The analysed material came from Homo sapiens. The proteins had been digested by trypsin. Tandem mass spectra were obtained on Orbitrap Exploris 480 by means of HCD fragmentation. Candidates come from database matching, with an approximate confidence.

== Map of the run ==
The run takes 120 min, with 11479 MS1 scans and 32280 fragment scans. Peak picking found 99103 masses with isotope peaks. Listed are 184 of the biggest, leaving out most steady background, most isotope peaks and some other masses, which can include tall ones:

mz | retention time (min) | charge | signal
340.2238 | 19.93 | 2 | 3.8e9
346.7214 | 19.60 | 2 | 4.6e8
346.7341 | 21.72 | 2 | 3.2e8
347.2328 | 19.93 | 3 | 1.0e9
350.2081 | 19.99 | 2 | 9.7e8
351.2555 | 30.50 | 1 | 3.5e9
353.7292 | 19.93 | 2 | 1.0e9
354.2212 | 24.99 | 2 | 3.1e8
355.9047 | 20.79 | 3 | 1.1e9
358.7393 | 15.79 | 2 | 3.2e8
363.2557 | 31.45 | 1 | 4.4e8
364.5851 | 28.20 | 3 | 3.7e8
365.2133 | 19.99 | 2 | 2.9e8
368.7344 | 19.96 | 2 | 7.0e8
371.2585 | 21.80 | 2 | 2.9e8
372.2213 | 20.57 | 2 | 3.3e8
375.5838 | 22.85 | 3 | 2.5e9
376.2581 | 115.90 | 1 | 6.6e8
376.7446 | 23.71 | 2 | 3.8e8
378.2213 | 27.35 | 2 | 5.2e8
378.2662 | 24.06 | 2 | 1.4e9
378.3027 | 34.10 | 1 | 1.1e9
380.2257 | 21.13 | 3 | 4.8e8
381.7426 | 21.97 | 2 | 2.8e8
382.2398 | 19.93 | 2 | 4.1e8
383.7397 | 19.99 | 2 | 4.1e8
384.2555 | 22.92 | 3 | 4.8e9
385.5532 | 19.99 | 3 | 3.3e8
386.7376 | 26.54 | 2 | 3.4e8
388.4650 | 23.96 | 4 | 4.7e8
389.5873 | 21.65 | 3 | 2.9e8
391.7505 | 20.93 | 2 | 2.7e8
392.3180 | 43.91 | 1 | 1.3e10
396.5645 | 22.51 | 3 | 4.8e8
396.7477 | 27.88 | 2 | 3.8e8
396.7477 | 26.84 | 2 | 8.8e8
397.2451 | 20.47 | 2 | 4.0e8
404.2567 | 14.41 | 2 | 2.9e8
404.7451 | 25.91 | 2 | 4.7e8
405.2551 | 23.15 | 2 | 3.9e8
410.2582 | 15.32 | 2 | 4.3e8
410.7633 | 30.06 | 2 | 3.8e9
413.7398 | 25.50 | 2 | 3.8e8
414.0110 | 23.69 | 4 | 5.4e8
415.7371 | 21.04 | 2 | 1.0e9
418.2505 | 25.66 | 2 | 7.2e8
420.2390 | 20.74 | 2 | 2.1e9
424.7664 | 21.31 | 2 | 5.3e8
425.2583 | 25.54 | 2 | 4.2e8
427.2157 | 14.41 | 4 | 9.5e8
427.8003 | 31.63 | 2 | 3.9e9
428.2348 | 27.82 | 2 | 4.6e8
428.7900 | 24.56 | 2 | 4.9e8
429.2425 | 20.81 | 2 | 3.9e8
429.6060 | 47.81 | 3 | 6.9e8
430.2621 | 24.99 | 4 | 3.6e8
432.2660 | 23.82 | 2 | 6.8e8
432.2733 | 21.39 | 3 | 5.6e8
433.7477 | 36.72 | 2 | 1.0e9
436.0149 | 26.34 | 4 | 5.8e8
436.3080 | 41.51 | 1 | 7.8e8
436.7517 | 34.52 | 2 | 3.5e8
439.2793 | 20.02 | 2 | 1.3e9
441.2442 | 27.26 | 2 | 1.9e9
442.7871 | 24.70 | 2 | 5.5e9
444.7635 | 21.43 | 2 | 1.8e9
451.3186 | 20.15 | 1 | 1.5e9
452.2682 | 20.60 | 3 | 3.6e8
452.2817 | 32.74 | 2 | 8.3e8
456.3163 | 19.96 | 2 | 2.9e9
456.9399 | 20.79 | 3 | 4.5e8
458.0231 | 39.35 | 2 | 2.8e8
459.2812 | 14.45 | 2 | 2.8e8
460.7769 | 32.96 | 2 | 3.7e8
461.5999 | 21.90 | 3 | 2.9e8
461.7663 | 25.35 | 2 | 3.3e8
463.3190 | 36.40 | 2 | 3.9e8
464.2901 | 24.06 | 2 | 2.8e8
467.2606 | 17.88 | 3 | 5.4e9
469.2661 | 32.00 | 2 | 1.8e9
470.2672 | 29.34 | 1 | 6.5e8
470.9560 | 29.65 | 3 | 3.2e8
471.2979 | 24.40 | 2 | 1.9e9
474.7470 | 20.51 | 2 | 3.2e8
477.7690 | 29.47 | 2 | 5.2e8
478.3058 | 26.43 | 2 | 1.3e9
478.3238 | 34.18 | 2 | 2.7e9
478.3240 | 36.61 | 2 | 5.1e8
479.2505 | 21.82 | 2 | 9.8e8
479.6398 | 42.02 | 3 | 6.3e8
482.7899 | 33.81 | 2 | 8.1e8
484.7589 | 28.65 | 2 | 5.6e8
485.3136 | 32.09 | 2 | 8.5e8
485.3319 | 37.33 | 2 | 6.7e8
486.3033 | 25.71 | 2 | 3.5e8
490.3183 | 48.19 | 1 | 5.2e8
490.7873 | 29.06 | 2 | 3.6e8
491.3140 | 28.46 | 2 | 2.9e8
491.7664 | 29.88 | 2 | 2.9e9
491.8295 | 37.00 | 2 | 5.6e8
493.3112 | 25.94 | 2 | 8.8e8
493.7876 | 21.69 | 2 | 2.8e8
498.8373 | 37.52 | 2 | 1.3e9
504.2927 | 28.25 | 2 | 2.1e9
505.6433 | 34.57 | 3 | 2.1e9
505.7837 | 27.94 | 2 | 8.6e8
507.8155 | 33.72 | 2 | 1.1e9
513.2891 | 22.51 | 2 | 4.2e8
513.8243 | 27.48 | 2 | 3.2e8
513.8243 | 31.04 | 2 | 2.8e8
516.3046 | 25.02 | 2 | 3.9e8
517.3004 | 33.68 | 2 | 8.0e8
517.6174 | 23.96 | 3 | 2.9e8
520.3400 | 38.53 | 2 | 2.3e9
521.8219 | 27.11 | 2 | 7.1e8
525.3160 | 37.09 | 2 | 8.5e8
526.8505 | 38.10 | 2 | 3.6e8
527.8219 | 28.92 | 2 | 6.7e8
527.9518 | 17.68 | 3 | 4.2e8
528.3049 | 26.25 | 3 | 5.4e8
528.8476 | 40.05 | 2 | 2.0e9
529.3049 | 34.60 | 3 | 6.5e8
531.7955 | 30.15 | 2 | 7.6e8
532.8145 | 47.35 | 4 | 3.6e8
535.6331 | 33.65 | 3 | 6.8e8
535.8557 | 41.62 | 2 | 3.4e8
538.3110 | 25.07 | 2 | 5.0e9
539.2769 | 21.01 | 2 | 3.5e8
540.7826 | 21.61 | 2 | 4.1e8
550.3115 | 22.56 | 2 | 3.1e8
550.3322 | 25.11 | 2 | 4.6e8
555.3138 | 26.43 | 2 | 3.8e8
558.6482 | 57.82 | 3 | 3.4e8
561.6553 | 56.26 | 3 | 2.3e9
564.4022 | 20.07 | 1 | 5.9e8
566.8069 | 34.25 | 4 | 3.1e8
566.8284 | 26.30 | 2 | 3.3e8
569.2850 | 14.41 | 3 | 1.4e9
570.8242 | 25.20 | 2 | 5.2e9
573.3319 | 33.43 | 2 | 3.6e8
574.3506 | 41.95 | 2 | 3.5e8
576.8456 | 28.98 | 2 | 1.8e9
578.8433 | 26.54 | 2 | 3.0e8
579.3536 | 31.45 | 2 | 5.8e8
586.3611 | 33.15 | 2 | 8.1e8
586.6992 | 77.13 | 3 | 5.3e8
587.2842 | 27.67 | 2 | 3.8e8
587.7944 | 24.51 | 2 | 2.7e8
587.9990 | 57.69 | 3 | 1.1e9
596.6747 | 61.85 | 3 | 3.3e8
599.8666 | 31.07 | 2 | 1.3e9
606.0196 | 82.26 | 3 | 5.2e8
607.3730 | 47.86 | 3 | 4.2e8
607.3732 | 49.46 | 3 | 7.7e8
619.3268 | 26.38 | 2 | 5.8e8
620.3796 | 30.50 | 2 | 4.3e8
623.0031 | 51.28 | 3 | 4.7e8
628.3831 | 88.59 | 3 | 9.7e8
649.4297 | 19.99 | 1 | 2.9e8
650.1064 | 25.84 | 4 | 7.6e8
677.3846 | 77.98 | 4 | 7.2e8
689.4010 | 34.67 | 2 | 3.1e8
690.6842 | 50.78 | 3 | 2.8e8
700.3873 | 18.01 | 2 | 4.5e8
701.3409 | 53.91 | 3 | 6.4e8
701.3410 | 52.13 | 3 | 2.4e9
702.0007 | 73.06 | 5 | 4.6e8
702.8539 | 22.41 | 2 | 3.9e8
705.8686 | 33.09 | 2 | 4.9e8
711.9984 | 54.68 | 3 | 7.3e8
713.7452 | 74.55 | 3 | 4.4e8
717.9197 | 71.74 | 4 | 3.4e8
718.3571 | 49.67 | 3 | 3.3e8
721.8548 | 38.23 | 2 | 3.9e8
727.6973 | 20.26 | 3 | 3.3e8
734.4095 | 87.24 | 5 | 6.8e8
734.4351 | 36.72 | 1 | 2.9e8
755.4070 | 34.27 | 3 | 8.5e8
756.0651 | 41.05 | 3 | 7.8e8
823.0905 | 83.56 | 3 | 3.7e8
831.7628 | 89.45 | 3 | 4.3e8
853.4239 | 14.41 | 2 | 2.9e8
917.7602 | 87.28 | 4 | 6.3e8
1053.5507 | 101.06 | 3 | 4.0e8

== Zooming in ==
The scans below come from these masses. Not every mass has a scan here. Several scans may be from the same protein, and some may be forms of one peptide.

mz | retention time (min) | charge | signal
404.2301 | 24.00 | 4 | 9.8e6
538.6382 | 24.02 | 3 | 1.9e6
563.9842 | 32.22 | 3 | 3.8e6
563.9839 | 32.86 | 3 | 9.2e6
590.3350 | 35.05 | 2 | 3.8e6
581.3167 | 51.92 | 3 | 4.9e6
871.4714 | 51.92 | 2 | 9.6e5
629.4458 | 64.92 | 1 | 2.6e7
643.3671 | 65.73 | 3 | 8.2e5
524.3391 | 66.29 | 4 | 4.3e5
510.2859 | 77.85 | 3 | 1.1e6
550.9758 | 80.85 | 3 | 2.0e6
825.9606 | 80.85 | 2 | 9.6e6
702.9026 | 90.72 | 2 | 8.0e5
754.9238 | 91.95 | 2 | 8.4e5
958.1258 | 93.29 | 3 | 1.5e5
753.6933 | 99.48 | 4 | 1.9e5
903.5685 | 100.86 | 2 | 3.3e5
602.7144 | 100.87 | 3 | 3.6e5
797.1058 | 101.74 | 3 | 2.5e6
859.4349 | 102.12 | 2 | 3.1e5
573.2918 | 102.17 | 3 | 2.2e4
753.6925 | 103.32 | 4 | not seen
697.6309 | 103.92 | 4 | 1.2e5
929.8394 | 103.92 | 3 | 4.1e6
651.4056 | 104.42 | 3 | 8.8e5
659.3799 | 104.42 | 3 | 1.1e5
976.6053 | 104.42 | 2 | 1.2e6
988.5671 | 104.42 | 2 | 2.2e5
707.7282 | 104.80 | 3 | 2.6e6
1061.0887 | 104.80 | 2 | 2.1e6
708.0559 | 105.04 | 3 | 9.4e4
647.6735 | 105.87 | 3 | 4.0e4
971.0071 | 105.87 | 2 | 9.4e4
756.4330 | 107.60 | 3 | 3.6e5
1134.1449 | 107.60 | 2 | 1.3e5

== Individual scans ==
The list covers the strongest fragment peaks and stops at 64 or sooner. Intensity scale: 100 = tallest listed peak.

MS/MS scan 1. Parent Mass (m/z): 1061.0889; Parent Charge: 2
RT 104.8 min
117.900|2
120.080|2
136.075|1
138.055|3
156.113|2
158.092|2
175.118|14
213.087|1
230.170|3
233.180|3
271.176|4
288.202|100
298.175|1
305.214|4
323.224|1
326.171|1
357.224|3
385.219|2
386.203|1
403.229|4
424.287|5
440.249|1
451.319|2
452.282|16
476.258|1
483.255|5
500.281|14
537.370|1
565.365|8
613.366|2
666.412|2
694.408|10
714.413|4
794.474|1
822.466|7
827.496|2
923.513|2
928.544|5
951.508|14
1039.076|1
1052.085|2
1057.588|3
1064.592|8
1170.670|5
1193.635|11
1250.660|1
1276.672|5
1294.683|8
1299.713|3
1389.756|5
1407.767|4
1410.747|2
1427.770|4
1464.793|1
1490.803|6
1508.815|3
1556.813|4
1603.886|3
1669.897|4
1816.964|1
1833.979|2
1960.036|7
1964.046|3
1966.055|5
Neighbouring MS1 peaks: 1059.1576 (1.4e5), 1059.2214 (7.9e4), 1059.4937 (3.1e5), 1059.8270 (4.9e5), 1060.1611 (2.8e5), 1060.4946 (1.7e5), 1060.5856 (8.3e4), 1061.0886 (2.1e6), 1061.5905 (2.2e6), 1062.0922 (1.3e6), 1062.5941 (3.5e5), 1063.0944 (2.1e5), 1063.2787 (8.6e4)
Ranked matches:
#1 [TMTpro]-FLEQELETITIPDLR (99%)
From: Phospholipid transfer protein (PLTP, P55058)
Annotated peaks:
288.202,y2
452.282,b1
951.508,b5
500.281,y4
175.118,y1
1193.635,b7
694.408,b3
565.365,b2
1064.592,b6
1294.683,b8
822.466,b4
1490.803,b10-H2O
483.255,y4-NH3
928.544,y8
1276.672,b8-H2O
1389.756,b9-H2O
424.287,a1
1170.670,y10
1669.897,y14
305.214,whole tag
1427.770,y12
1407.767,b9
1556.813,y13
271.176,y2-NH3
403.229,y3
714.413,y6
1508.815,b10
1299.713,y11
1603.886,b11-H2O
1057.588,y9
385.219,y3-H2O
120.080,imm. F
1052.085,p-H2O²⁺
923.513,a5
613.366,y5
666.412,a3
158.092,y1-NH3
827.496,y7
1833.979,b13
1410.747,y12-NH3
537.370,a2
326.171,int IPD
213.087,int PD
794.474,a4
1816.964,b13-NH3
386.203,y3-NH3

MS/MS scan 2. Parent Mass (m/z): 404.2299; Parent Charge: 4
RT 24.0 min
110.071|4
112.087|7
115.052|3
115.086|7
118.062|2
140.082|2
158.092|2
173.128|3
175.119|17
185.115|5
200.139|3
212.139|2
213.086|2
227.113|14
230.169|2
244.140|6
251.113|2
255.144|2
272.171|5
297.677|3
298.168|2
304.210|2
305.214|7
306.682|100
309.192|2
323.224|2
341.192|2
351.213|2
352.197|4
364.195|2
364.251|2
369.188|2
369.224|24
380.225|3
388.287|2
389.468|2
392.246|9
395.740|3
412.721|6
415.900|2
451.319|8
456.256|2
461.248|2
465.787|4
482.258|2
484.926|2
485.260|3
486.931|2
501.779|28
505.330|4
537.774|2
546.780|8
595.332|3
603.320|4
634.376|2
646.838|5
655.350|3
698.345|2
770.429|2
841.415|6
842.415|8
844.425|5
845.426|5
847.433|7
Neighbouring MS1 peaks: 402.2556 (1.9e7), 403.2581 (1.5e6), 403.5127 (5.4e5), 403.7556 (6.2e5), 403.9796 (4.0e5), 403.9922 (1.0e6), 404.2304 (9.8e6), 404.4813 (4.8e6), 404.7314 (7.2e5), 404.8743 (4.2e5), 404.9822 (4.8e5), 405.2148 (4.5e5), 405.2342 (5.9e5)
Ranked matches:
#1 [TMTpro]-SIERPDSRPPR (99%)
From: Complement C4-A (C4A, P0C0L4) (or a close relative)
Annotated peaks:
306.682,y5²⁺
501.779,b6²⁺
369.224,y3
175.119,y1
392.246,b1
546.780,y9-NH3²⁺
305.214,whole tag
112.087,imm. R-NH3
412.721,y7²⁺
244.140,int SR
272.171,y2
185.115,y3²⁺
505.330,b2
603.320,y10-NH3²⁺
352.197,y3-NH3
395.740,b4²⁺
595.332,y5-NH3
297.677,y5-H2O²⁺
364.195,y6²⁺
255.144,y2-NH3
634.376,b3
415.900,b8³⁺
341.192,int SRP
351.213,y3-H2O
298.168,y5-NH3²⁺
369.188,int RPD
482.258,y8-NH3²⁺
158.092,y1-NH3
364.251,a1
213.086,int PD

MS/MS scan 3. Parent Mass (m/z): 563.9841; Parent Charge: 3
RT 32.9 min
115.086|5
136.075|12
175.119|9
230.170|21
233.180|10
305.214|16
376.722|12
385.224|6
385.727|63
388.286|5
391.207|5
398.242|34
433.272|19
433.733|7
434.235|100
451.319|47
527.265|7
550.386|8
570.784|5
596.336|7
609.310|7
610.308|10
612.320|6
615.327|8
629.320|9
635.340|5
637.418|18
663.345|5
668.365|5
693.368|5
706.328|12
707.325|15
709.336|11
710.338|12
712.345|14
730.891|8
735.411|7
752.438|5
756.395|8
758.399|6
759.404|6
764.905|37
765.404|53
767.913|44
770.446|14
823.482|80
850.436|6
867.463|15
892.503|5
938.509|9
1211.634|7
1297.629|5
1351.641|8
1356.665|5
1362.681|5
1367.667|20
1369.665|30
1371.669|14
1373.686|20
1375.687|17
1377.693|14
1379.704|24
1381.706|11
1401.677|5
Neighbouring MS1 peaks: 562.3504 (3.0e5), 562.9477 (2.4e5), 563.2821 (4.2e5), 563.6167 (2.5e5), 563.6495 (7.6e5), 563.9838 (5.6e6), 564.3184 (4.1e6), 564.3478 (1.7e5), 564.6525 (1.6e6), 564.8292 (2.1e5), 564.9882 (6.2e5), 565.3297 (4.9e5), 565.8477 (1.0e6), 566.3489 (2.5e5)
Ranked matches:
#1 [TMTpro]-QYRN[Deamidated]GESVK[TMTpro] (99%)
From: Complement C4-A (C4A, P0C0L4) (or a close relative)
Annotated peaks:
434.235,b4²⁺
823.482,y5
451.319,y1
433.272,b1
637.418,y3
305.214,whole tag
867.463,b4
136.075,imm. Y
376.722,b3²⁺
938.509,y6
550.386,y2
596.336,b2
735.411,b3-NH3
527.265,b6²⁺
850.436,b4-NH3
570.784,b7²⁺
752.438,b3

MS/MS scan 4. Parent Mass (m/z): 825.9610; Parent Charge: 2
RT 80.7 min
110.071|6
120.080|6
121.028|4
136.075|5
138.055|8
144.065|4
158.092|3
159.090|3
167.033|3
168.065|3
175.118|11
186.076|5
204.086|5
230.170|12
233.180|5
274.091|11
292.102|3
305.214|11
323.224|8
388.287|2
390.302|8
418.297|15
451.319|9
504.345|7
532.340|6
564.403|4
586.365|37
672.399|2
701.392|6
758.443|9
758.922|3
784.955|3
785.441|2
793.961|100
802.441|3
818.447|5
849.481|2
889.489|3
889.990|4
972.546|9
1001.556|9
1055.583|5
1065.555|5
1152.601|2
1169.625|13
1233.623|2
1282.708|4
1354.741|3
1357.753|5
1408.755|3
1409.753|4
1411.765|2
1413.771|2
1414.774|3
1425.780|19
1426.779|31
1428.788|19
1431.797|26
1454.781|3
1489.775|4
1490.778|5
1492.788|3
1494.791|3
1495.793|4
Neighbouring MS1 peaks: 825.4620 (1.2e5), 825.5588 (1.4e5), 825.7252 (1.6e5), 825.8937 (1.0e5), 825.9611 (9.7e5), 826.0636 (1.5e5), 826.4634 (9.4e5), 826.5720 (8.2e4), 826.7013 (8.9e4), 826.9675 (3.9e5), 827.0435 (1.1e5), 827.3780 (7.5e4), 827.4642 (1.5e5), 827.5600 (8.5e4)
Ranked matches:
#1 [TMTpro]-LNM[Oxidation]GITDLQGLR (99%)
From: Complement C4-A (C4A, P0C0L4) (or a close relative)
Annotated peaks:
793.961,p-CH4SO²⁺
586.365,y5
418.297,b1
1169.625,y11-CH4SO
175.118,y1
305.214,whole tag
972.546,y9
1001.556,b7-CH4SO
390.302,a1
504.345,a2
701.392,y6
532.340,b2
1055.583,y10-CH4SO
1065.555,b7
802.441,y7
158.092,y1-NH3
1233.623,y11
672.399,b4-CH4SO
849.481,b5

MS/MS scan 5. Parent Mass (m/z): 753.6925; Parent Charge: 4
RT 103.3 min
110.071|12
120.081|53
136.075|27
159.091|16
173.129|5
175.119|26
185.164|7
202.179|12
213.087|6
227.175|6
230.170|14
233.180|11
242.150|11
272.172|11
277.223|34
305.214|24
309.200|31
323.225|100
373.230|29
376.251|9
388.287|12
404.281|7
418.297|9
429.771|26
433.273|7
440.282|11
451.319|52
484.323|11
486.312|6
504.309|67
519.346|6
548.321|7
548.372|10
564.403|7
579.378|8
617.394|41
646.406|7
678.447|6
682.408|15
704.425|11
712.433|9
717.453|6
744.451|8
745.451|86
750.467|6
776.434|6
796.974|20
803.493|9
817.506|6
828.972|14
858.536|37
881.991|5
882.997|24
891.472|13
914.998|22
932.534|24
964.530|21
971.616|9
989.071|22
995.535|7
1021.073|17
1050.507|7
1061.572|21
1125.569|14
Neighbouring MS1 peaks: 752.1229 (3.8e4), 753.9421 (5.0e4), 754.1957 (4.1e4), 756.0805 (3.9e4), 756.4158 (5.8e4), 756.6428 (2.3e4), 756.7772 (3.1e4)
Ranked matches:
#1 [TMTpro]-AGALQLLLVGDK[TMTpro]VPHDLDM[Oxidation]LLR (99%)
From: Phospholipid transfer protein (PLTP, P55058)
Annotated peaks:
745.451,b5
504.309,b3
617.394,b4
858.536,b6
175.119,y1
932.534,y14-CH4SO²⁺
305.214,whole tag
882.997,y13-CH4SO²⁺
989.071,y15-CH4SO²⁺
914.998,y13²⁺
964.530,y14²⁺
1061.572,y9-CH4SO
796.974,y11-CH4SO²⁺
1021.073,y15²⁺
828.972,y11²⁺
1125.569,y9
110.071,imm. H
242.150,int GAL
704.425,int VGDK[TMTpro]
484.323,y4-CH4SO
712.433,y6-CH4SO
971.616,b7
376.251,b1
744.451,int DK[TMTpro]VP
548.321,y4
433.273,b2
717.453,a5
776.434,y6

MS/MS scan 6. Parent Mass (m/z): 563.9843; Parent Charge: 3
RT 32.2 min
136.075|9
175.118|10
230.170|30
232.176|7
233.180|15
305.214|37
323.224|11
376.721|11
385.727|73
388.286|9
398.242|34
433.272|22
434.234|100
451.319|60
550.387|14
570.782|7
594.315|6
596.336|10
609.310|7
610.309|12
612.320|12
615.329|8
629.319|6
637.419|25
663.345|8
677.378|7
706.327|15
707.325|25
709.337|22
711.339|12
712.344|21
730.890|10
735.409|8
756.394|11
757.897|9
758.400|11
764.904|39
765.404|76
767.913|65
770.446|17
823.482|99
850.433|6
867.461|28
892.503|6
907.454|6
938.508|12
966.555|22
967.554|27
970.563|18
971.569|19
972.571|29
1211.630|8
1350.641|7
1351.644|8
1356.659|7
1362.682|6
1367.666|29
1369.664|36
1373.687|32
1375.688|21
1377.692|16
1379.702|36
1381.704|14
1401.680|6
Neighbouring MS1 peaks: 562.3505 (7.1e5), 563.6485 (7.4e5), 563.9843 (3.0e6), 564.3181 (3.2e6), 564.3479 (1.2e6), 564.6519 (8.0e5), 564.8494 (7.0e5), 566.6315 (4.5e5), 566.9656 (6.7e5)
The same precursor as scan 3. Recurring here: that scan's b4, b4²⁺, b7²⁺, y1, y2, y3, y5 and y6.
Ranked matches:
#1 [TMTpro]-QYRN[Deamidated]GESVK[TMTpro] (99%)
From: Complement C4-A (C4A, P0C0L4) (or a close relative)
Annotated peaks:
434.234,b4²⁺
823.482,y5
451.319,y1
305.214,whole tag
867.461,b4
637.419,y3
433.272,b1
550.387,y2
938.508,y6
376.721,b3²⁺
596.336,b2
136.075,imm. Y
735.409,b3-NH3
570.782,b7²⁺
850.433,b4-NH3
907.454,b5-NH3

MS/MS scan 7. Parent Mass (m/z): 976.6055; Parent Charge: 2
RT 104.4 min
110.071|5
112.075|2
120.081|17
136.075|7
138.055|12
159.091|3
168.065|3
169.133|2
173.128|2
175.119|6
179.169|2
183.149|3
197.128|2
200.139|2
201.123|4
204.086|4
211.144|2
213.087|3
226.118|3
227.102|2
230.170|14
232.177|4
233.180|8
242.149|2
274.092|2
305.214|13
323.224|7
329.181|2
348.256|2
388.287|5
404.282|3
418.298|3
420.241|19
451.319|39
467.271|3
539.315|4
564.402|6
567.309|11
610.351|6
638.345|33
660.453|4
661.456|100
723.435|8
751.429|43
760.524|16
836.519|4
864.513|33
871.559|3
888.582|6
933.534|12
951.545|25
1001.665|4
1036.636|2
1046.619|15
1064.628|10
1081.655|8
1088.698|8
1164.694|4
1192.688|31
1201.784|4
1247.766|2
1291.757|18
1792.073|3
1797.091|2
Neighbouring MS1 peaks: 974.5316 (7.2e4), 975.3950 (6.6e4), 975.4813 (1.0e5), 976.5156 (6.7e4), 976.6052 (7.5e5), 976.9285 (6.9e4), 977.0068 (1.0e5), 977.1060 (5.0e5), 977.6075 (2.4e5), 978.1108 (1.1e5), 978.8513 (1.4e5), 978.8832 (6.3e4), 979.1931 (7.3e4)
Ranked matches:
#1 [TMTpro]-DFALLSLQVPLK[TMTpro] (99%)
From: Complement C4-A (C4A, P0C0L4) (or a close relative)
Annotated peaks:
661.456,y3
751.429,b4
451.319,y1
638.345,b3
864.513,b5
1192.688,b8
951.545,b6
420.241,b1
1291.757,b9
120.081,imm. F
760.524,y4
1046.619,b7-H2O
305.214,whole tag
933.534,b6-H2O
567.309,b2
1064.628,b7
1088.698,y7
723.435,a4
888.582,y5
610.351,a3
564.402,y2
1001.665,y6
539.315,a2
1164.694,a8
201.123,int LS
1201.784,y8
836.519,a5
183.149,int PL-CO
871.559,y5-NH3
1036.636,a7
169.133,int VP-CO
211.144,int PL
329.181,int SLQ
197.128,int VP
242.149,int LQ
173.128,int LS-CO

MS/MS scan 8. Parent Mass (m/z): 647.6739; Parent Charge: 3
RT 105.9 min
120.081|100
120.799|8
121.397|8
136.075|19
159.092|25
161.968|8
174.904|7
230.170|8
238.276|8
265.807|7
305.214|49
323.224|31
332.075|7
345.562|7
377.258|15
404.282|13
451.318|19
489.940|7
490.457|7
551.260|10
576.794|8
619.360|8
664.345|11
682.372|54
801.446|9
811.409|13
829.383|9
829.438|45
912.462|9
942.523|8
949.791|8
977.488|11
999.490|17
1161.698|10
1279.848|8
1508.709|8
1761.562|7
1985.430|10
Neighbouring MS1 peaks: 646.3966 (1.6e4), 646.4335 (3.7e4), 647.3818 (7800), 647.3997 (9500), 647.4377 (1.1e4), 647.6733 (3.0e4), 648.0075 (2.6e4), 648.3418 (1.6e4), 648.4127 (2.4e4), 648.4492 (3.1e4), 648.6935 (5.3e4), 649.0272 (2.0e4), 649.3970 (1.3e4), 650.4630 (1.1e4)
Ranked matches:
#1 [TMTpro]-VYDFLSTFITSGMR (99%)
From: Phospholipid transfer protein (PLTP, P55058)
Annotated peaks:
120.081,imm. F
682.372,b3
305.214,whole tag
829.438,b4
136.075,imm. Y
999.490,y9
811.409,y7
404.282,b1
664.345,y6
551.260,y5
801.446,a4
912.462,y8
942.523,b5

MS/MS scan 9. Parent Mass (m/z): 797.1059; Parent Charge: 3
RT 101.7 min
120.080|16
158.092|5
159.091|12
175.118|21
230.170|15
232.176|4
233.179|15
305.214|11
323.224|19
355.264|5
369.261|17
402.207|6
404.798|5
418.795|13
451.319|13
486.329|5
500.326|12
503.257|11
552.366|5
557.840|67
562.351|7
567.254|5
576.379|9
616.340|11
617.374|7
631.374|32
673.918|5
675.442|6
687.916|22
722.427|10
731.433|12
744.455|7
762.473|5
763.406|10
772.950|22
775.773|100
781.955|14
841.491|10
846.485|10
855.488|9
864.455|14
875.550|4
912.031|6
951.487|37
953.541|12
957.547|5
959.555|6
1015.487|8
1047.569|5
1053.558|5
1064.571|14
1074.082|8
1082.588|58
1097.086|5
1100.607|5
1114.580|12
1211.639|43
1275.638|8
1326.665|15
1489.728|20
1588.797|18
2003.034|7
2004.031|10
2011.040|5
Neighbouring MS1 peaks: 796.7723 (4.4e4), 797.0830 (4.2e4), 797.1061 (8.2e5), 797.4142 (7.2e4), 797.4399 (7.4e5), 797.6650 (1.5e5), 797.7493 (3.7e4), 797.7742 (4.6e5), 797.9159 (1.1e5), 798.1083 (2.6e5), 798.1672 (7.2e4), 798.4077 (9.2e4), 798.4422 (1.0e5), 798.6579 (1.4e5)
Ranked matches:
#1 [TMTpro]-K[TMTpro]VYDFLSTFITSGM[Oxidation]R (99%)
From: Phospholipid transfer protein (PLTP, P55058)
Annotated peaks:
775.773,p-CH4SO³⁺
557.840,b4²⁺
1211.639,y11-CH4SO
951.487,y9-CH4SO
631.374,b5²⁺
687.916,b6²⁺
772.950,b8-H2O²⁺
175.118,y1
1489.728,y13-CH4SO
1588.797,y14-CH4SO
369.261,b1²⁺
120.080,imm. F
1326.665,y12-CH4SO
781.955,b8²⁺
1064.571,y10-CH4SO
864.455,y8-CH4SO
418.795,b2²⁺
500.326,b3²⁺
953.541,b11-H2O²⁺
731.433,b7²⁺
305.214,whole tag
616.340,y6-CH4SO
503.257,y5-CH4SO
846.485,b9-H2O²⁺
763.406,y7-CH4SO
722.427,b7-H2O²⁺
855.488,b9²⁺
1015.487,y9
1275.638,y11
912.031,b10²⁺
402.207,y4-CH4SO
567.254,y5
158.092,y1-NH3

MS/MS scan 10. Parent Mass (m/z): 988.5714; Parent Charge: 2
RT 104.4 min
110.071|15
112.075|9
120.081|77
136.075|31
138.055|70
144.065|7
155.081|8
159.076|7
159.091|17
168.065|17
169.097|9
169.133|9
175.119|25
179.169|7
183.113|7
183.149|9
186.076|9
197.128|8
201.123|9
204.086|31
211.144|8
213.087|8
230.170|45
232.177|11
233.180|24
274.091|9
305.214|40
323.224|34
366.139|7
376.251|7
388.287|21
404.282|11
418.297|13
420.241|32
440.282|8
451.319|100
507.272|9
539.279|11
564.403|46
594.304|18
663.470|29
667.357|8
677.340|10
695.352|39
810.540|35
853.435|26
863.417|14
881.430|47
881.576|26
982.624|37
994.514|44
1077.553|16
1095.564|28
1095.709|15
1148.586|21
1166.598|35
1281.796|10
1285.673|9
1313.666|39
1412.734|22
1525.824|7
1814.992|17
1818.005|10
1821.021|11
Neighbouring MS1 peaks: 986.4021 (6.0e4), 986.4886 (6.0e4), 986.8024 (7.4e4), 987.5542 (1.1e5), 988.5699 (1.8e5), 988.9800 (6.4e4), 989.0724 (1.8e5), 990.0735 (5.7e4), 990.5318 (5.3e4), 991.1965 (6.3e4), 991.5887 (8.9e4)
Ranked matches:
#1 [TMTpro]-DSSTWLTAFVLK[TMTpro] (99%)
From: Complement C4-A (C4A, P0C0L4)
Annotated peaks:
451.319,y1
120.081,imm. F
881.430,b5
564.403,y2
994.514,b6
305.214,whole tag
1313.666,b9
695.352,b4
982.624,y6
810.540,y4
1166.598,b8
420.241,b1
663.470,y3
1095.564,b7
881.576,y5
853.435,a5
1412.734,b10
1148.586,b8-H2O
594.304,b3
159.091,imm. W
1077.553,b7-H2O
1095.709,y7
863.417,b5-H2O
1281.796,y8
677.340,b4-H2O
507.272,b2
1285.673,a9
667.357,a4
1525.824,b11

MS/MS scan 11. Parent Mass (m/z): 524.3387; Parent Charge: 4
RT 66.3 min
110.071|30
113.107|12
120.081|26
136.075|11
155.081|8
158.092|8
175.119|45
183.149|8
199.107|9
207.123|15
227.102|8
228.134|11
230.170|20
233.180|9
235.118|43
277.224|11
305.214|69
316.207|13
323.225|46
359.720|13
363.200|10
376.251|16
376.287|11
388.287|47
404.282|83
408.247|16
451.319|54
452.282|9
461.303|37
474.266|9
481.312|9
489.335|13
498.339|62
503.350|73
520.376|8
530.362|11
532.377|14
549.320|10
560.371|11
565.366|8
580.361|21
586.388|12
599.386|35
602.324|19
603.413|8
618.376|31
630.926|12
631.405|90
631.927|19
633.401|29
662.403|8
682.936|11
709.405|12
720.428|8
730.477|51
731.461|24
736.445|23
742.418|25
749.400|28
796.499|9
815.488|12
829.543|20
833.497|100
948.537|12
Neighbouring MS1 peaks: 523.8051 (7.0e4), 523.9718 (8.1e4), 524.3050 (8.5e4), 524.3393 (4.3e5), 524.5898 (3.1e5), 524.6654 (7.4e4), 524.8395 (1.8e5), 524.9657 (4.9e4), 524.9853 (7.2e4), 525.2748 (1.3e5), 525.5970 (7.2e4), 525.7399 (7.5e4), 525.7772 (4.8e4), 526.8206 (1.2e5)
Ranked matches:
#1 [TMTpro]-VVQVVK[TMTpro]PHTPLIR (99%)
From: Alpha-ketoglutarate dehydrogenase component 4 (KGD4, P82909)
Annotated peaks:
833.497,y7
631.405,b3
404.282,b1
503.350,b2
305.214,whole tag
498.339,y4
730.477,b4
175.119,y1
235.118,int PH
599.386,y5
110.071,imm. H
633.401,y8²⁺
736.445,y6
829.543,b5
408.247,y7-H2O²⁺
207.123,int PH-CO
532.377,int VK[TMTpro]
359.720,y6-H2O²⁺
815.488,y7-H2O
376.287,a1
228.134,int VQ
682.936,y9²⁺
530.362,int K[TMTpro]P
481.312,y4-NH3
796.499,y11²⁺
199.107,int TP
603.413,a3
158.092,y1-NH3

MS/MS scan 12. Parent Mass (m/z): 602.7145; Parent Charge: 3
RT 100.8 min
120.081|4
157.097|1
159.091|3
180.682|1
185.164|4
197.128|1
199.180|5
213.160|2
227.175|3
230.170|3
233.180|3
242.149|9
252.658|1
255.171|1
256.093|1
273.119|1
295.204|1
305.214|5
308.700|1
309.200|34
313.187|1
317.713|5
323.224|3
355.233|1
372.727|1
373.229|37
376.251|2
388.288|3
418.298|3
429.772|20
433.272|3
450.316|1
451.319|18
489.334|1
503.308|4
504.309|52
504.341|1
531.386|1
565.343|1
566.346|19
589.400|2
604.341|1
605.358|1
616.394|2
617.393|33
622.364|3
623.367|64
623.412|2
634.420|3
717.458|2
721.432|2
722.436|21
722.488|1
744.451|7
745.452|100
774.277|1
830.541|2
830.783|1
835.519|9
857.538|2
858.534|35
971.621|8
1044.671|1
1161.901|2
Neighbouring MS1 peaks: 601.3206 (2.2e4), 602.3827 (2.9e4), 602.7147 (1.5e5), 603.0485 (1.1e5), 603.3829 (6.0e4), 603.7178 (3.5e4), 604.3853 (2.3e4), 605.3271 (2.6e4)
Compared with scan 5, this peptide measures about 1205.62 Da lighter. Recurring here: scan 5's b1, b2, b3, b4, b5, b6 and b7.
Ranked matches:
#1 [TMTpro]-AGALQLLLVGDK[TMTpro] (99%)
From: Phospholipid transfer protein (PLTP, P55058)
Annotated peaks:
745.452,b5
623.367,y3
504.309,b3
858.534,b6
617.393,b4
722.436,y4
566.346,y2
451.319,y1
835.519,y5
242.149,int LQ
971.621,b7
305.214,whole tag
199.180,int LL-CO
185.164,int LV-CO
433.272,b2
227.175,int LL
717.458,a5
376.251,b1
830.541,a6
589.400,a4
213.160,int LV
605.358,y3-H2O
355.233,int LQL
313.187,int ALQ
157.097,int VG

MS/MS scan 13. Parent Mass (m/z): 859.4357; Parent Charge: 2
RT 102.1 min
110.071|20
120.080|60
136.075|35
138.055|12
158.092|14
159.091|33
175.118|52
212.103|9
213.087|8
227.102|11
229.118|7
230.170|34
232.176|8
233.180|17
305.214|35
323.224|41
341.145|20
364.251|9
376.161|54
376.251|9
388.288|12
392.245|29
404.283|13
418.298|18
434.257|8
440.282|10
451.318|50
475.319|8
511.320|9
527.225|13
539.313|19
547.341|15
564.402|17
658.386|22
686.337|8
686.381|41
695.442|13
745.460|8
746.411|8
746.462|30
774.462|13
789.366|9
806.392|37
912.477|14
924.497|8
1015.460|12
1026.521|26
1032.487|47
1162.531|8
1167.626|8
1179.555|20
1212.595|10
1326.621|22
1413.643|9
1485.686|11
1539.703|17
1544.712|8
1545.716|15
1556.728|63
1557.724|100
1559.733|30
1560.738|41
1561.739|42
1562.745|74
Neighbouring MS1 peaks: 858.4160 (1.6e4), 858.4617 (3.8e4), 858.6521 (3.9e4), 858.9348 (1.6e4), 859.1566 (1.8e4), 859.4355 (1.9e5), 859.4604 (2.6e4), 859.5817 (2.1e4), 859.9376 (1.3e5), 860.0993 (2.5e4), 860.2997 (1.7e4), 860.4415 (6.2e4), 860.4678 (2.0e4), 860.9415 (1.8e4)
Ranked matches:
#1 [TMTpro]-SFFPENWLW[Dioxidation]R (90%)
From: Complement C4-A (C4A, P0C0L4) (or a close relative)
Annotated peaks:
120.080,imm. F
376.161,y2-NH3
175.118,y1
1032.487,y7
686.381,b3
806.392,y5
305.214,whole tag
159.091,imm. W
392.245,b1
1026.521,b6
658.386,a3
1326.621,y9
1179.555,y8
341.145,int PEN
539.313,b2
158.092,y1-NH3
912.477,b5
527.225,int PENW
1015.460,y7-NH3
1212.595,b7
364.251,a1
511.320,a2
789.366,y5-NH3
1162.531,y8-NH3

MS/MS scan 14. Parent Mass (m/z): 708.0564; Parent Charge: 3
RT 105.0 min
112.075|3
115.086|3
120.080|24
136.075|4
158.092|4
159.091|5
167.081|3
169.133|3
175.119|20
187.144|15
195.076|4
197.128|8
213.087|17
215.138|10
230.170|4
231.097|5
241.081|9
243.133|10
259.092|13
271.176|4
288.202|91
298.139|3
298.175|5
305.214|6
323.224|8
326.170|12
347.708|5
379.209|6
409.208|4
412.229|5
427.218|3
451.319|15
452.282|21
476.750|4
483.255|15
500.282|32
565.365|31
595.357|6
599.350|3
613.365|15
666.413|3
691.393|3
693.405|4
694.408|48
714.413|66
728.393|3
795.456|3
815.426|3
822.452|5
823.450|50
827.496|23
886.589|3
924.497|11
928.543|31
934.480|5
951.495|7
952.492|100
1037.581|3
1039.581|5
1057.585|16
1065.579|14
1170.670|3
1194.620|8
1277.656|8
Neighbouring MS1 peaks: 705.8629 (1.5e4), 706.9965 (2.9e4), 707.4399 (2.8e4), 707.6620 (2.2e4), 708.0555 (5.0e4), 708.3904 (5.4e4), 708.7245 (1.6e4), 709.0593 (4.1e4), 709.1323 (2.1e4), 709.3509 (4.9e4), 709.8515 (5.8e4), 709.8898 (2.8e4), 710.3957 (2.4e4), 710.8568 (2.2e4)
Relative to scan 1, this peptide measures about 0.98 Da heavier. The peaks in common include scan 1's y2, y4, y5, y6, y7, y8, y9 and y10. Shifted by that mass: scan 1's b4 to 823.450, b5 to 952.492, b6 to 1065.579, b7 to 1194.620.
Ranked matches:
#1 [TMTpro]-FLEQ[Deamidated]ELETITIPDLR (99%)
From: Phospholipid transfer protein (PLTP, P55058)
Annotated peaks:
952.492,b5
288.202,y2
714.413,y6
823.450,b4
694.408,b3
500.282,y4
565.365,b2
928.543,y8
120.080,imm. F
827.496,y7
452.282,b1
175.119,y1
213.087,int PD
1057.585,y9
187.144,int TI-CO
483.255,y4-NH3
613.365,y5
1065.579,b6
259.092,int EQ[Deamidated]
326.170,int IPD
924.497,a5
215.138,int TI
243.133,int LE
241.081,int EQ[Deamidated]-H2O
1277.656,b8-H2O
1194.620,b7
197.128,int TI-H2O
305.214,whole tag
595.357,y5-H2O
934.480,b5-H2O
1039.581,y9-H2O
231.097,int ET
271.176,y2-NH3
158.092,y1-NH3
795.456,a4
1170.670,y10
1037.581,a6
427.218,int TIPD
666.413,a3

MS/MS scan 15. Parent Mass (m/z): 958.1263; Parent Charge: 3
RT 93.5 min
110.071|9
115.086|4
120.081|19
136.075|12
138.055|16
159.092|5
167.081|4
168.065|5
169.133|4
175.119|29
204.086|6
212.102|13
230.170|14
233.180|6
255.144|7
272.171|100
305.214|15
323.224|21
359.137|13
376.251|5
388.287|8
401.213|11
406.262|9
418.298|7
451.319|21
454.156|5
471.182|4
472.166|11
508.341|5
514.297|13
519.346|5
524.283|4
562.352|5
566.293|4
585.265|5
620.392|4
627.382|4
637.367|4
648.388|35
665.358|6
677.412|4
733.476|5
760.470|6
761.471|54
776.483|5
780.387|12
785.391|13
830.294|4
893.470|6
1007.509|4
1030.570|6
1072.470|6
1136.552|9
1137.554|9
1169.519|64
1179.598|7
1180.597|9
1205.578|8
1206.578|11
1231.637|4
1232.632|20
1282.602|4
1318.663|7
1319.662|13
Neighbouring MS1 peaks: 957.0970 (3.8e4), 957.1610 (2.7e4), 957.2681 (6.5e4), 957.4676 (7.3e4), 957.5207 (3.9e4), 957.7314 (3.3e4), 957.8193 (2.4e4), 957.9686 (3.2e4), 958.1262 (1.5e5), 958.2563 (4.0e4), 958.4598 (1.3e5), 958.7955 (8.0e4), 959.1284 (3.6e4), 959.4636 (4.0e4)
Ranked matches:
#1 [TMTpro]-TLEIPGN[Deamidated]SDPNM[Oxidation]IPDGDFNSYVR (75%)
#2 [TMTpro]-TLEIPGN[Deamidated]SDP[Oxidation]NMIPDGDFNSYVR (20%)
Localization is not certain.
From: Complement C4-A (C4A, P0C0L4) (or a close relative)
Annotated peaks, taking the likeliest candidate:
1169.519,y10
761.471,b4
648.388,b3
175.119,y1
1232.632,b9
120.081,imm. F
305.214,whole tag
359.137,int PNM[Oxidation]
785.391,y6
136.075,imm. Y
472.166,int PGN[Deamidated]SD
406.262,b1
1072.470,y9
1030.570,b7
585.265,y10²⁺
519.346,b2
733.476,a4
620.392,a3
524.283,y4
1282.602,y11

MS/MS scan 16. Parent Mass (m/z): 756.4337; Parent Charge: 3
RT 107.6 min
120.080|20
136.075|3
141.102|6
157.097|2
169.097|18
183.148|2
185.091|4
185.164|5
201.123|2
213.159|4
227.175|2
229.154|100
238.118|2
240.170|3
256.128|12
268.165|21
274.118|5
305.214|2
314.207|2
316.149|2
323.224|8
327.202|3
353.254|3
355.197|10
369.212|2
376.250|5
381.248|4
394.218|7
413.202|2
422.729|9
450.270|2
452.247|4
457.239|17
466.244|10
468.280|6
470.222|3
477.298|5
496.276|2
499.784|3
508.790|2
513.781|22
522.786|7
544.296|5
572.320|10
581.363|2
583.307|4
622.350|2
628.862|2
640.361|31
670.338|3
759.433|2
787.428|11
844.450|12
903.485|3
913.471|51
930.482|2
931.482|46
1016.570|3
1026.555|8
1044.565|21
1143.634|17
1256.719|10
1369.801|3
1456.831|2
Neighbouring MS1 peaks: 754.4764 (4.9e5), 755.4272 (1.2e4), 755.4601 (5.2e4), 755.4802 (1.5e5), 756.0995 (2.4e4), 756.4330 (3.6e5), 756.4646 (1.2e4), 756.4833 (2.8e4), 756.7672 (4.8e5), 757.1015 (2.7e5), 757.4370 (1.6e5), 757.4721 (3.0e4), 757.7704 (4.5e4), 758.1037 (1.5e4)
Ranked matches:
#1 [TMTpro]-ATYFGSIVLLSPAVIDSPL (99%)
From: Phospholipid transfer protein (PLTP, P55058)
Annotated peaks:
229.154,y2
913.471,b6-H2O
931.482,b6
640.361,b3
1044.565,b7
268.165,int PAV
120.080,imm. F
169.097,int PA
1143.634,b8
844.450,b5
256.128,int SPA
787.428,b4
355.197,int SPAV
1256.719,b9
1026.555,b7-H2O
141.102,int PA-CO
477.298,b2
376.250,b1
185.164,int IV-CO
544.296,y5
381.248,int PAVI
213.159,int IV
583.307,int PAVIDS
185.091,int SP
1016.570,a7
903.485,a6
136.075,imm. Y
1369.801,b10
201.123,int SI
622.350,b3-H2O
369.212,int LSPA
759.433,a4
1456.831,b11
305.214,whole tag
238.118,int SPA-H2O
496.276,int PAVID
316.149,int IDS
413.202,y4-H2O
314.207,int LLS
157.097,int SP-CO
227.175,int LL

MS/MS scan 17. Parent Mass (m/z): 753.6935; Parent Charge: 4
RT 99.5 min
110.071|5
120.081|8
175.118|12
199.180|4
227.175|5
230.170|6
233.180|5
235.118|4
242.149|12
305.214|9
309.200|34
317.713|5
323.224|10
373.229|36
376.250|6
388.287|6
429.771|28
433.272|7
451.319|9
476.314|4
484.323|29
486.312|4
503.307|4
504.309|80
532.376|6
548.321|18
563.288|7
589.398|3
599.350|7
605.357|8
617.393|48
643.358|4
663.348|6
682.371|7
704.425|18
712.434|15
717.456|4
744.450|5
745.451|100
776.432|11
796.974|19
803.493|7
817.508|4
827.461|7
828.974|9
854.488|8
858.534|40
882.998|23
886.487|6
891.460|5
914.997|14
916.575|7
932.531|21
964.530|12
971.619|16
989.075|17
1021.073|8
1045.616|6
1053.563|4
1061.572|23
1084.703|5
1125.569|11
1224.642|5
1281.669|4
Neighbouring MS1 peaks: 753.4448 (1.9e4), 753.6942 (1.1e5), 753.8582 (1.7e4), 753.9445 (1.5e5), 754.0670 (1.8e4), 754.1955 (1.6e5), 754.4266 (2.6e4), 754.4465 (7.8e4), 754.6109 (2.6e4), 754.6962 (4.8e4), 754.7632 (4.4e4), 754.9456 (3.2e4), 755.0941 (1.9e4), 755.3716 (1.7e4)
Same precursor as scan 5, but 4 min earlier. Shared peaks include scan 5's y1, y4, y6, y9, y11²⁺, y13²⁺, y14²⁺ and y15²⁺.
Ranked matches:
#1 [TMTpro]-AGALQLLLVGDK[TMTpro]VPHDLDM[Oxidation]LLR (99%)
From: Phospholipid transfer protein (PLTP, P55058)
Annotated peaks:
745.451,b5
504.309,b3
617.393,b4
858.534,b6
484.323,y4-CH4SO
882.998,y13-CH4SO²⁺
1061.572,y9-CH4SO
932.531,y14-CH4SO²⁺
796.974,y11-CH4SO²⁺
548.321,y4
704.425,int VGDK[TMTpro]
989.075,y15-CH4SO²⁺
971.619,b7
712.434,y6-CH4SO
914.997,y13²⁺
175.118,y1
964.530,y14²⁺
242.149,int LQ
776.432,y6
1125.569,y9
828.974,y11²⁺
305.214,whole tag
1021.073,y15²⁺
605.357,int GDK[TMTpro]
854.488,y12-CH4SO²⁺
599.350,y5-CH4SO
827.461,y7-CH4SO
433.272,b2
563.288,y9²⁺
886.487,y12²⁺
376.250,b1
663.348,y5
532.376,int K[TMTpro]V
744.450,int DK[TMTpro]VP
110.071,imm. H
227.175,int LL
1224.642,y10
891.460,y7
1084.703,b8
476.314,a3
199.180,int LL-CO
717.456,a5
235.118,int PH
643.358,y14³⁺
589.398,a4

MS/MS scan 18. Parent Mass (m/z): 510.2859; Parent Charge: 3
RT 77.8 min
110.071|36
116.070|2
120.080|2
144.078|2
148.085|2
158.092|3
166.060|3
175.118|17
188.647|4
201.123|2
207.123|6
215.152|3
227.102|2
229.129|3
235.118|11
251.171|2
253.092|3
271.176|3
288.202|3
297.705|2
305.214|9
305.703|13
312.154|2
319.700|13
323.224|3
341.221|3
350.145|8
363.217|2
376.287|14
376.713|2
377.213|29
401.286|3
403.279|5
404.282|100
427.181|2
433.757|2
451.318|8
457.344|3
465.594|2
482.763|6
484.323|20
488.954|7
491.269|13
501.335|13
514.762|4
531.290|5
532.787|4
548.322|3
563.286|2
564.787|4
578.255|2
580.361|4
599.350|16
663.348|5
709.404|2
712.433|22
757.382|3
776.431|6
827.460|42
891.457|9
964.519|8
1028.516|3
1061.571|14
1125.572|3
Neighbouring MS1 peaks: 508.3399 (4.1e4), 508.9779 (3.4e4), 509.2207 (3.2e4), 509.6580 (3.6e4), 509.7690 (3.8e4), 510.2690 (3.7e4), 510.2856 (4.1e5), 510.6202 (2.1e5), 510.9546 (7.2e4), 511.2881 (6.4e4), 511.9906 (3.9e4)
Against scan 5, the neutral mass is about 1482.91 Da lighter. Recurring here: that scan's y1, y4, y6 and y9.
Ranked matches:
#1 [TMTpro]-VPHDLDM[Oxidation]LLR (99%)
From: Phospholipid transfer protein (PLTP, P55058)
Annotated peaks:
404.282,b1
827.460,y7-CH4SO
110.071,imm. H
377.213,b4²⁺
712.433,y6-CH4SO
484.323,y4-CH4SO
175.118,y1
599.350,y5-CH4SO
376.287,a1
1061.571,y9-CH4SO
319.700,b3²⁺
501.335,b2
491.269,b6²⁺
235.118,int PH
305.214,whole tag
891.457,y7
350.145,int PHD
964.519,y8-CH4SO
488.954,p-CH4SO³⁺
207.123,int PH-CO
776.431,y6
482.763,y8-CH4SO²⁺
663.348,y5
531.290,y4-NH3
564.787,b7²⁺
514.762,y8²⁺
548.322,y4
401.286,y3
253.092,int HD
271.176,y2-NH3
288.202,y2
158.092,y1-NH3
1125.572,y9
1028.516,y8
433.757,b5²⁺
578.255,int PHDLD
563.286,y9²⁺

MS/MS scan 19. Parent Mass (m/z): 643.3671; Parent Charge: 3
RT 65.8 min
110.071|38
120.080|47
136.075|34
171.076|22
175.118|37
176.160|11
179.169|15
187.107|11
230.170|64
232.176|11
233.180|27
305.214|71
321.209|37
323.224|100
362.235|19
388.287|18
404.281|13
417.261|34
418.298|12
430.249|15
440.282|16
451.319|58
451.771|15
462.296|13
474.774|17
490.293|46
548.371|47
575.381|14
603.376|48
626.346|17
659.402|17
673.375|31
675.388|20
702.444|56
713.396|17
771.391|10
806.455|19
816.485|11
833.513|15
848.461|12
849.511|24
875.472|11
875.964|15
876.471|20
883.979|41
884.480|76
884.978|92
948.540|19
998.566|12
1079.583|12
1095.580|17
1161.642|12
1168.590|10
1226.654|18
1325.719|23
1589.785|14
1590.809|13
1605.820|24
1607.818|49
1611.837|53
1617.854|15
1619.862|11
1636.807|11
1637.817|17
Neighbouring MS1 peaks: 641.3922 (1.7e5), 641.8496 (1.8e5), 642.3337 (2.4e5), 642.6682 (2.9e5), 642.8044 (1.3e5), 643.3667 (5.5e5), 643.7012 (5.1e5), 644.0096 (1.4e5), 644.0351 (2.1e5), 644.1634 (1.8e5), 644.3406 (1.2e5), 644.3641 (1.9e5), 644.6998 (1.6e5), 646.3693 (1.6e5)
Ranked matches:
#1 [TMTpro]-GQIVFMN[Deamidated]REPK[TMTpro] (99%)
From: Complement C4-A (C4A, P0C0L4) (or a close relative)
Annotated peaks:
305.214,whole tag
451.319,y1
702.444,b4
603.376,b3
548.371,y2
120.080,imm. F
490.293,b2
417.261,y4²⁺
849.511,b5
1325.719,y8
948.540,y5
362.235,b1
1226.654,y7
474.774,y5²⁺
1095.580,b7
626.346,b8²⁺
659.402,y3-H2O
833.513,y4
575.381,a3
462.296,a2
1079.583,y6
816.485,y4-NH3

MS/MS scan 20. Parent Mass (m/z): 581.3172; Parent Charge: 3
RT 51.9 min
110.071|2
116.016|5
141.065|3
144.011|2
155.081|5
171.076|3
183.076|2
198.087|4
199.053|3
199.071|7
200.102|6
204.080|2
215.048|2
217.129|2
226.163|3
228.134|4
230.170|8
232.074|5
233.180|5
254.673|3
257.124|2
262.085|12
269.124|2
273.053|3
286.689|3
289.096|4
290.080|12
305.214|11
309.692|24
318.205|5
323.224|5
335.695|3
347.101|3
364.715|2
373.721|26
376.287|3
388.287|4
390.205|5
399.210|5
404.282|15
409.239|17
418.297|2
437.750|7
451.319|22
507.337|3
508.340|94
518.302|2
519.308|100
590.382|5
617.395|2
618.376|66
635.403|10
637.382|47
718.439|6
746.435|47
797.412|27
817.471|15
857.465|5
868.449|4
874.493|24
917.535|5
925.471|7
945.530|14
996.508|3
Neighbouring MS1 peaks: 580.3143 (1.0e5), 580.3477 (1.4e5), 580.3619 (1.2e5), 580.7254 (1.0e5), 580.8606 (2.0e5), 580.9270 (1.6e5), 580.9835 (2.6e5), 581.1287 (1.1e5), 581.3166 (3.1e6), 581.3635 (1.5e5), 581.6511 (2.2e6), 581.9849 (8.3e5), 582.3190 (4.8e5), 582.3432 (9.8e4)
Ranked matches:
#1 [TMTpro]-VDVQAGAC[Carbamidomethyl]EGK[TMTpro] (99%)
From: Complement C4-A (C4A, P0C0L4) (or a close relative)
Annotated peaks:
519.308,b2
508.340,y2
618.376,b3
746.435,b4
637.382,y3
797.412,y4
874.493,b6
451.319,y1
817.471,b5
404.282,b1
945.530,b7
262.085,int C[Carbamidomethyl]E-CO
290.080,int C[Carbamidomethyl]E
305.214,whole tag
925.471,y6
200.102,int QA
718.439,a4
857.465,b6-NH3
590.382,a3
399.210,y4²⁺
390.205,y4-H2O²⁺
232.074,int AC[Carbamidomethyl]
917.535,a7
228.134,int VQ
868.449,y5
289.096,int GAC[Carbamidomethyl]
376.287,a1
226.163,y1²⁺
254.673,y2²⁺
996.508,y7
347.101,int C[Carbamidomethyl]EG
204.080,int AC[Carbamidomethyl]-CO
257.124,int QAG

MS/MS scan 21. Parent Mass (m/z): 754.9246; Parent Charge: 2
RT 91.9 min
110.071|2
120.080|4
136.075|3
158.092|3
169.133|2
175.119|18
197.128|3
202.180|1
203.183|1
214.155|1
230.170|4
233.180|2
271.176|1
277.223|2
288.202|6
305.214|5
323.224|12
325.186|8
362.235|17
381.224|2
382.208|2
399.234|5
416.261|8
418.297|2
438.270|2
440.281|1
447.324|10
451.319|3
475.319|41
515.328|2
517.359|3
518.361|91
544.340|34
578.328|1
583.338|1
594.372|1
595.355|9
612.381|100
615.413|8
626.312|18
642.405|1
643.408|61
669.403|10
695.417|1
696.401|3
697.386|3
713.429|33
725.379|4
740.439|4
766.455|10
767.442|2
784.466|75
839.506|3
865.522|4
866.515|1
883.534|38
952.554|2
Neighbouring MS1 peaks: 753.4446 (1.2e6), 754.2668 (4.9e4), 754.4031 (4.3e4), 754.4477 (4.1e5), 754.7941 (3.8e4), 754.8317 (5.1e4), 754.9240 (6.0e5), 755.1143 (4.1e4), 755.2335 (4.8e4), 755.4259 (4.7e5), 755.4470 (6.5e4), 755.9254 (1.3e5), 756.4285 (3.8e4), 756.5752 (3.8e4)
Ranked matches:
#1 [TMTpro]-GLC[Trioxidation]VATPVQLR (90%)
From: Complement C4-A (C4A, P0C0L4) (or a close relative)
Annotated peaks:
612.381,y5
784.466,y7
475.319,b2
883.534,y8
713.429,y6
626.312,b3
175.119,y1
362.235,b1
766.455,y7-H2O
447.324,a2
595.355,y5-NH3
325.186,int PVQ
416.261,y3
288.202,y2
305.214,whole tag
399.234,y3-NH3
865.522,y8-H2O
725.379,b4
158.092,y1-NH3
197.128,int PV
696.401,y6-NH3
697.386,a4
169.133,int PV-CO
767.442,y7-NH3
438.270,int PVQL
515.328,y4
695.417,y6-H2O
866.515,y8-NH3
271.176,y2-NH3

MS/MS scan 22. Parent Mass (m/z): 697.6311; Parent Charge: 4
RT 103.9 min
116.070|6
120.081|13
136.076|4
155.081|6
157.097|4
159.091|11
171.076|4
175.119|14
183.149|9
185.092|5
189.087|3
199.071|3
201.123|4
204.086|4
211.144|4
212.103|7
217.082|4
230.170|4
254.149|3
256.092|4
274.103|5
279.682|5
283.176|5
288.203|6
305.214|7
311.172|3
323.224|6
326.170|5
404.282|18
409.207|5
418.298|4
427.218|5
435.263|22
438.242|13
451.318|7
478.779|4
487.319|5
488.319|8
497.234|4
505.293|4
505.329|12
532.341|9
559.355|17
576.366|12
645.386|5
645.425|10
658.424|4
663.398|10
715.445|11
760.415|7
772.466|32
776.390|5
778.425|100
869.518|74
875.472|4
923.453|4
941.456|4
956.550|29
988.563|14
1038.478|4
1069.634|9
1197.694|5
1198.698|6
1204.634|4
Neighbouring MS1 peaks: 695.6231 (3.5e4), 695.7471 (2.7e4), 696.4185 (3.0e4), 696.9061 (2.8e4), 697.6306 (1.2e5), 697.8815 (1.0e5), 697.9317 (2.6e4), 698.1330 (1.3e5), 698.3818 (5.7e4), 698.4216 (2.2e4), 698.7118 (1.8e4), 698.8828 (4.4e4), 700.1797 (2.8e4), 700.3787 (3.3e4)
Ranked matches:
#1 [TMTpro]-VTASDPLDTLGSEGALSPGGVASLLR (99%)
From: Complement C4-A (C4A, P0C0L4) (or a close relative)
Annotated peaks:
778.425,b5
869.518,y9
772.466,y8
956.550,y10
435.263,y9²⁺
404.282,b1
559.355,y5
175.119,y1
988.563,b7
576.366,b3
505.329,b2
715.445,y7
663.398,b4
1069.634,y11
183.149,int PL-CO
488.319,y4
760.415,b5-H2O
212.103,int PGG
305.214,whole tag
288.203,y2
1198.698,y13 13C
155.081,int PG
1197.694,y13
185.092,int SP
427.218,int PLDT
326.170,int DPL
487.319,b2-H2O
645.386,b4-H2O
274.103,int ASD
256.092,int ASD-H2O
217.082,int DT
211.144,int PL
658.424,y6
157.097,int GV
1204.634,b9
201.123,int LS
478.779,y10²⁺
875.472,b6
189.087,int DT-CO
311.172,int PGGV
199.071,int DT-H2O

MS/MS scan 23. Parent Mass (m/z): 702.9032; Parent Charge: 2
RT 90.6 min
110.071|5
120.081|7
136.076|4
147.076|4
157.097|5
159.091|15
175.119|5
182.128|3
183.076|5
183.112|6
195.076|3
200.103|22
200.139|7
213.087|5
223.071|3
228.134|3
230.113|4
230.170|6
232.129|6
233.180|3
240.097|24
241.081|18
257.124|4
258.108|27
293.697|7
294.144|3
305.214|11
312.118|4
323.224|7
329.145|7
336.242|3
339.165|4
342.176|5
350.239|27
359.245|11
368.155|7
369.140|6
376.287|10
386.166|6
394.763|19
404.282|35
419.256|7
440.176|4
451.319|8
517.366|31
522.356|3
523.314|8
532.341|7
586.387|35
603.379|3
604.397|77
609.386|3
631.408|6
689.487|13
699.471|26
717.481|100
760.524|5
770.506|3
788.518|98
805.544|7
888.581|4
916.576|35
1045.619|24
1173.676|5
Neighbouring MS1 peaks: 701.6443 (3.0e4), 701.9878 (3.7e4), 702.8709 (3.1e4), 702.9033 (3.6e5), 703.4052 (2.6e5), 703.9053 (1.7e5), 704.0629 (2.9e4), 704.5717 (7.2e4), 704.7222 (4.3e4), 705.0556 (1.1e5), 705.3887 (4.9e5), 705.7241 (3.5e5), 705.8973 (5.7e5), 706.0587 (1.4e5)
Ranked matches:
#1 [TMTpro]-VLSLAQEQVGG (99%)
From: Complement C4-A (C4A, P0C0L4) (or a close relative)
Annotated peaks:
717.481,b4
788.518,b5
604.397,b3
586.387,b3-H2O
404.282,b1
916.576,b6
517.366,b2
258.108,int QE
699.471,b4-H2O
240.097,int QE-H2O
1045.619,b7
200.103,int AQ
689.487,a4
305.214,whole tag
376.287,a1
329.145,int AQE
368.155,int QEQ-H2O
200.139,int QV-CO
232.129,y3
386.166,int QEQ
342.176,y4-H2O
760.524,a5
157.097,int VG
1173.676,b8
230.113,int QE-CO
888.581,a6
228.134,int QV
770.506,b5-H2O

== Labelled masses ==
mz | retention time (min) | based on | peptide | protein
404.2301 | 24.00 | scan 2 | [TMTpro]-SIERPDSRPPR | C4A (or a close relative)
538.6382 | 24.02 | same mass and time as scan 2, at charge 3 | [TMTpro]-SIERPDSRPPR | C4A (or a close relative)
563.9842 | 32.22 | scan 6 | [TMTpro]-QYRN[Deamidated]GESVK[TMTpro] | C4A (or a close relative)
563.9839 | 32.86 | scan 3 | [TMTpro]-QYRN[Deamidated]GESVK[TMTpro] | C4A (or a close relative)
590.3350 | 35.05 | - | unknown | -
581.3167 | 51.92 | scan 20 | [TMTpro]-VDVQAGAC[Carbamidomethyl]EGK[TMTpro] | C4A (or a close relative)
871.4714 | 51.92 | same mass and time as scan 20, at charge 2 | [TMTpro]-VDVQAGAC[Carbamidomethyl]EGK[TMTpro] | C4A (or a close relative)
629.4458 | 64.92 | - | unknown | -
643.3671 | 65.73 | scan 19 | [TMTpro]-GQIVFMN[Deamidated]REPK[TMTpro] | C4A (or a close relative)
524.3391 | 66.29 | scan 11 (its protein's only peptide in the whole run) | [TMTpro]-VVQVVK[TMTpro]PHTPLIR | KGD4 (rests on one peptide)
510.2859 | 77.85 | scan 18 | [TMTpro]-VPHDLDM[Oxidation]LLR | PLTP
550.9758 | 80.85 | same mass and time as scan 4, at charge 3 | [TMTpro]-LNM[Oxidation]GITDLQGLR | C4A (or a close relative)
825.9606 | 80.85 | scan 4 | [TMTpro]-LNM[Oxidation]GITDLQGLR | C4A (or a close relative)
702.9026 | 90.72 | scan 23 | [TMTpro]-VLSLAQEQVGG | C4A (or a close relative)
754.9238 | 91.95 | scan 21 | [TMTpro]-GLC[Trioxidation]VATPVQLR | C4A (or a close relative)
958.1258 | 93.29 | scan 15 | [TMTpro]-TLEIPGN[Deamidated]SDPNM[Oxidation]IPDGDFNSYVR (site uncertain) | C4A (or a close relative)
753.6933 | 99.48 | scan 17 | [TMTpro]-AGALQLLLVGDK[TMTpro]VPHDLDM[Oxidation]LLR | PLTP
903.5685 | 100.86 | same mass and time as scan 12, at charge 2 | [TMTpro]-AGALQLLLVGDK[TMTpro] | PLTP
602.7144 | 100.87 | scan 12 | [TMTpro]-AGALQLLLVGDK[TMTpro] | PLTP
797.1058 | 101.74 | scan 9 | [TMTpro]-K[TMTpro]VYDFLSTFITSGM[Oxidation]R | PLTP
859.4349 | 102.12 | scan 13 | [TMTpro]-SFFPENWLW[Dioxidation]R | C4A (or a close relative)
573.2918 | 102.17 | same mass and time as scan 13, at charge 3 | [TMTpro]-SFFPENWLW[Dioxidation]R | C4A (or a close relative)
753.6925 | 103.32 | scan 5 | [TMTpro]-AGALQLLLVGDK[TMTpro]VPHDLDM[Oxidation]LLR | PLTP
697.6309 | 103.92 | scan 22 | [TMTpro]-VTASDPLDTLGSEGALSPGGVASLLR | C4A (or a close relative)
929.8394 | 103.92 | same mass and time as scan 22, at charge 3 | [TMTpro]-VTASDPLDTLGSEGALSPGGVASLLR | C4A (or a close relative)
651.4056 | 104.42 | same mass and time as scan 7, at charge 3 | [TMTpro]-DFALLSLQVPLK[TMTpro] | C4A (or a close relative)
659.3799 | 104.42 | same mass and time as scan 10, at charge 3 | [TMTpro]-DSSTWLTAFVLK[TMTpro] | C4A
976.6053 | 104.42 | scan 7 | [TMTpro]-DFALLSLQVPLK[TMTpro] | C4A (or a close relative)
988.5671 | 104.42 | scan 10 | [TMTpro]-DSSTWLTAFVLK[TMTpro] | C4A
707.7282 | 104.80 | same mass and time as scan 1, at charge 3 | [TMTpro]-FLEQELETITIPDLR | PLTP
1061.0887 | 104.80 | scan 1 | [TMTpro]-FLEQELETITIPDLR | PLTP
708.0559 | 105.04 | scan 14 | [TMTpro]-FLEQ[Deamidated]ELETITIPDLR | PLTP
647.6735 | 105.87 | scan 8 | [TMTpro]-VYDFLSTFITSGMR | PLTP
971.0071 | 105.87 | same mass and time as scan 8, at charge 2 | [TMTpro]-VYDFLSTFITSGMR | PLTP
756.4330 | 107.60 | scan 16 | [TMTpro]-ATYFGSIVLLSPAVIDSPL | PLTP
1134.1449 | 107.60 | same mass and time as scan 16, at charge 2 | [TMTpro]-ATYFGSIVLLSPAVIDSPL | PLTP

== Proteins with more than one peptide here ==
- Scans 1, 5, 8, 9, 12, 14, 16, 17 and 18: 7 peptides of Phospholipid transfer protein (PLTP, P55058). These scans cover residues 41-55, 163-177 and 283-323 of its 493 residues.
- Scans 2, 3, 4, 6, 7, 10, 13, 15, 19, 20, 21, 22 and 23: 12 peptides of Complement C4-A (C4A, P0C0L4). These scans cover residues 81-92, 326-337, 474-484, 513-523, 560-570, 580-588, 776-785, 818-828, 957-1005 and 1073-1095 of its 1744 residues. 11 of the peptides could also come from a close relative.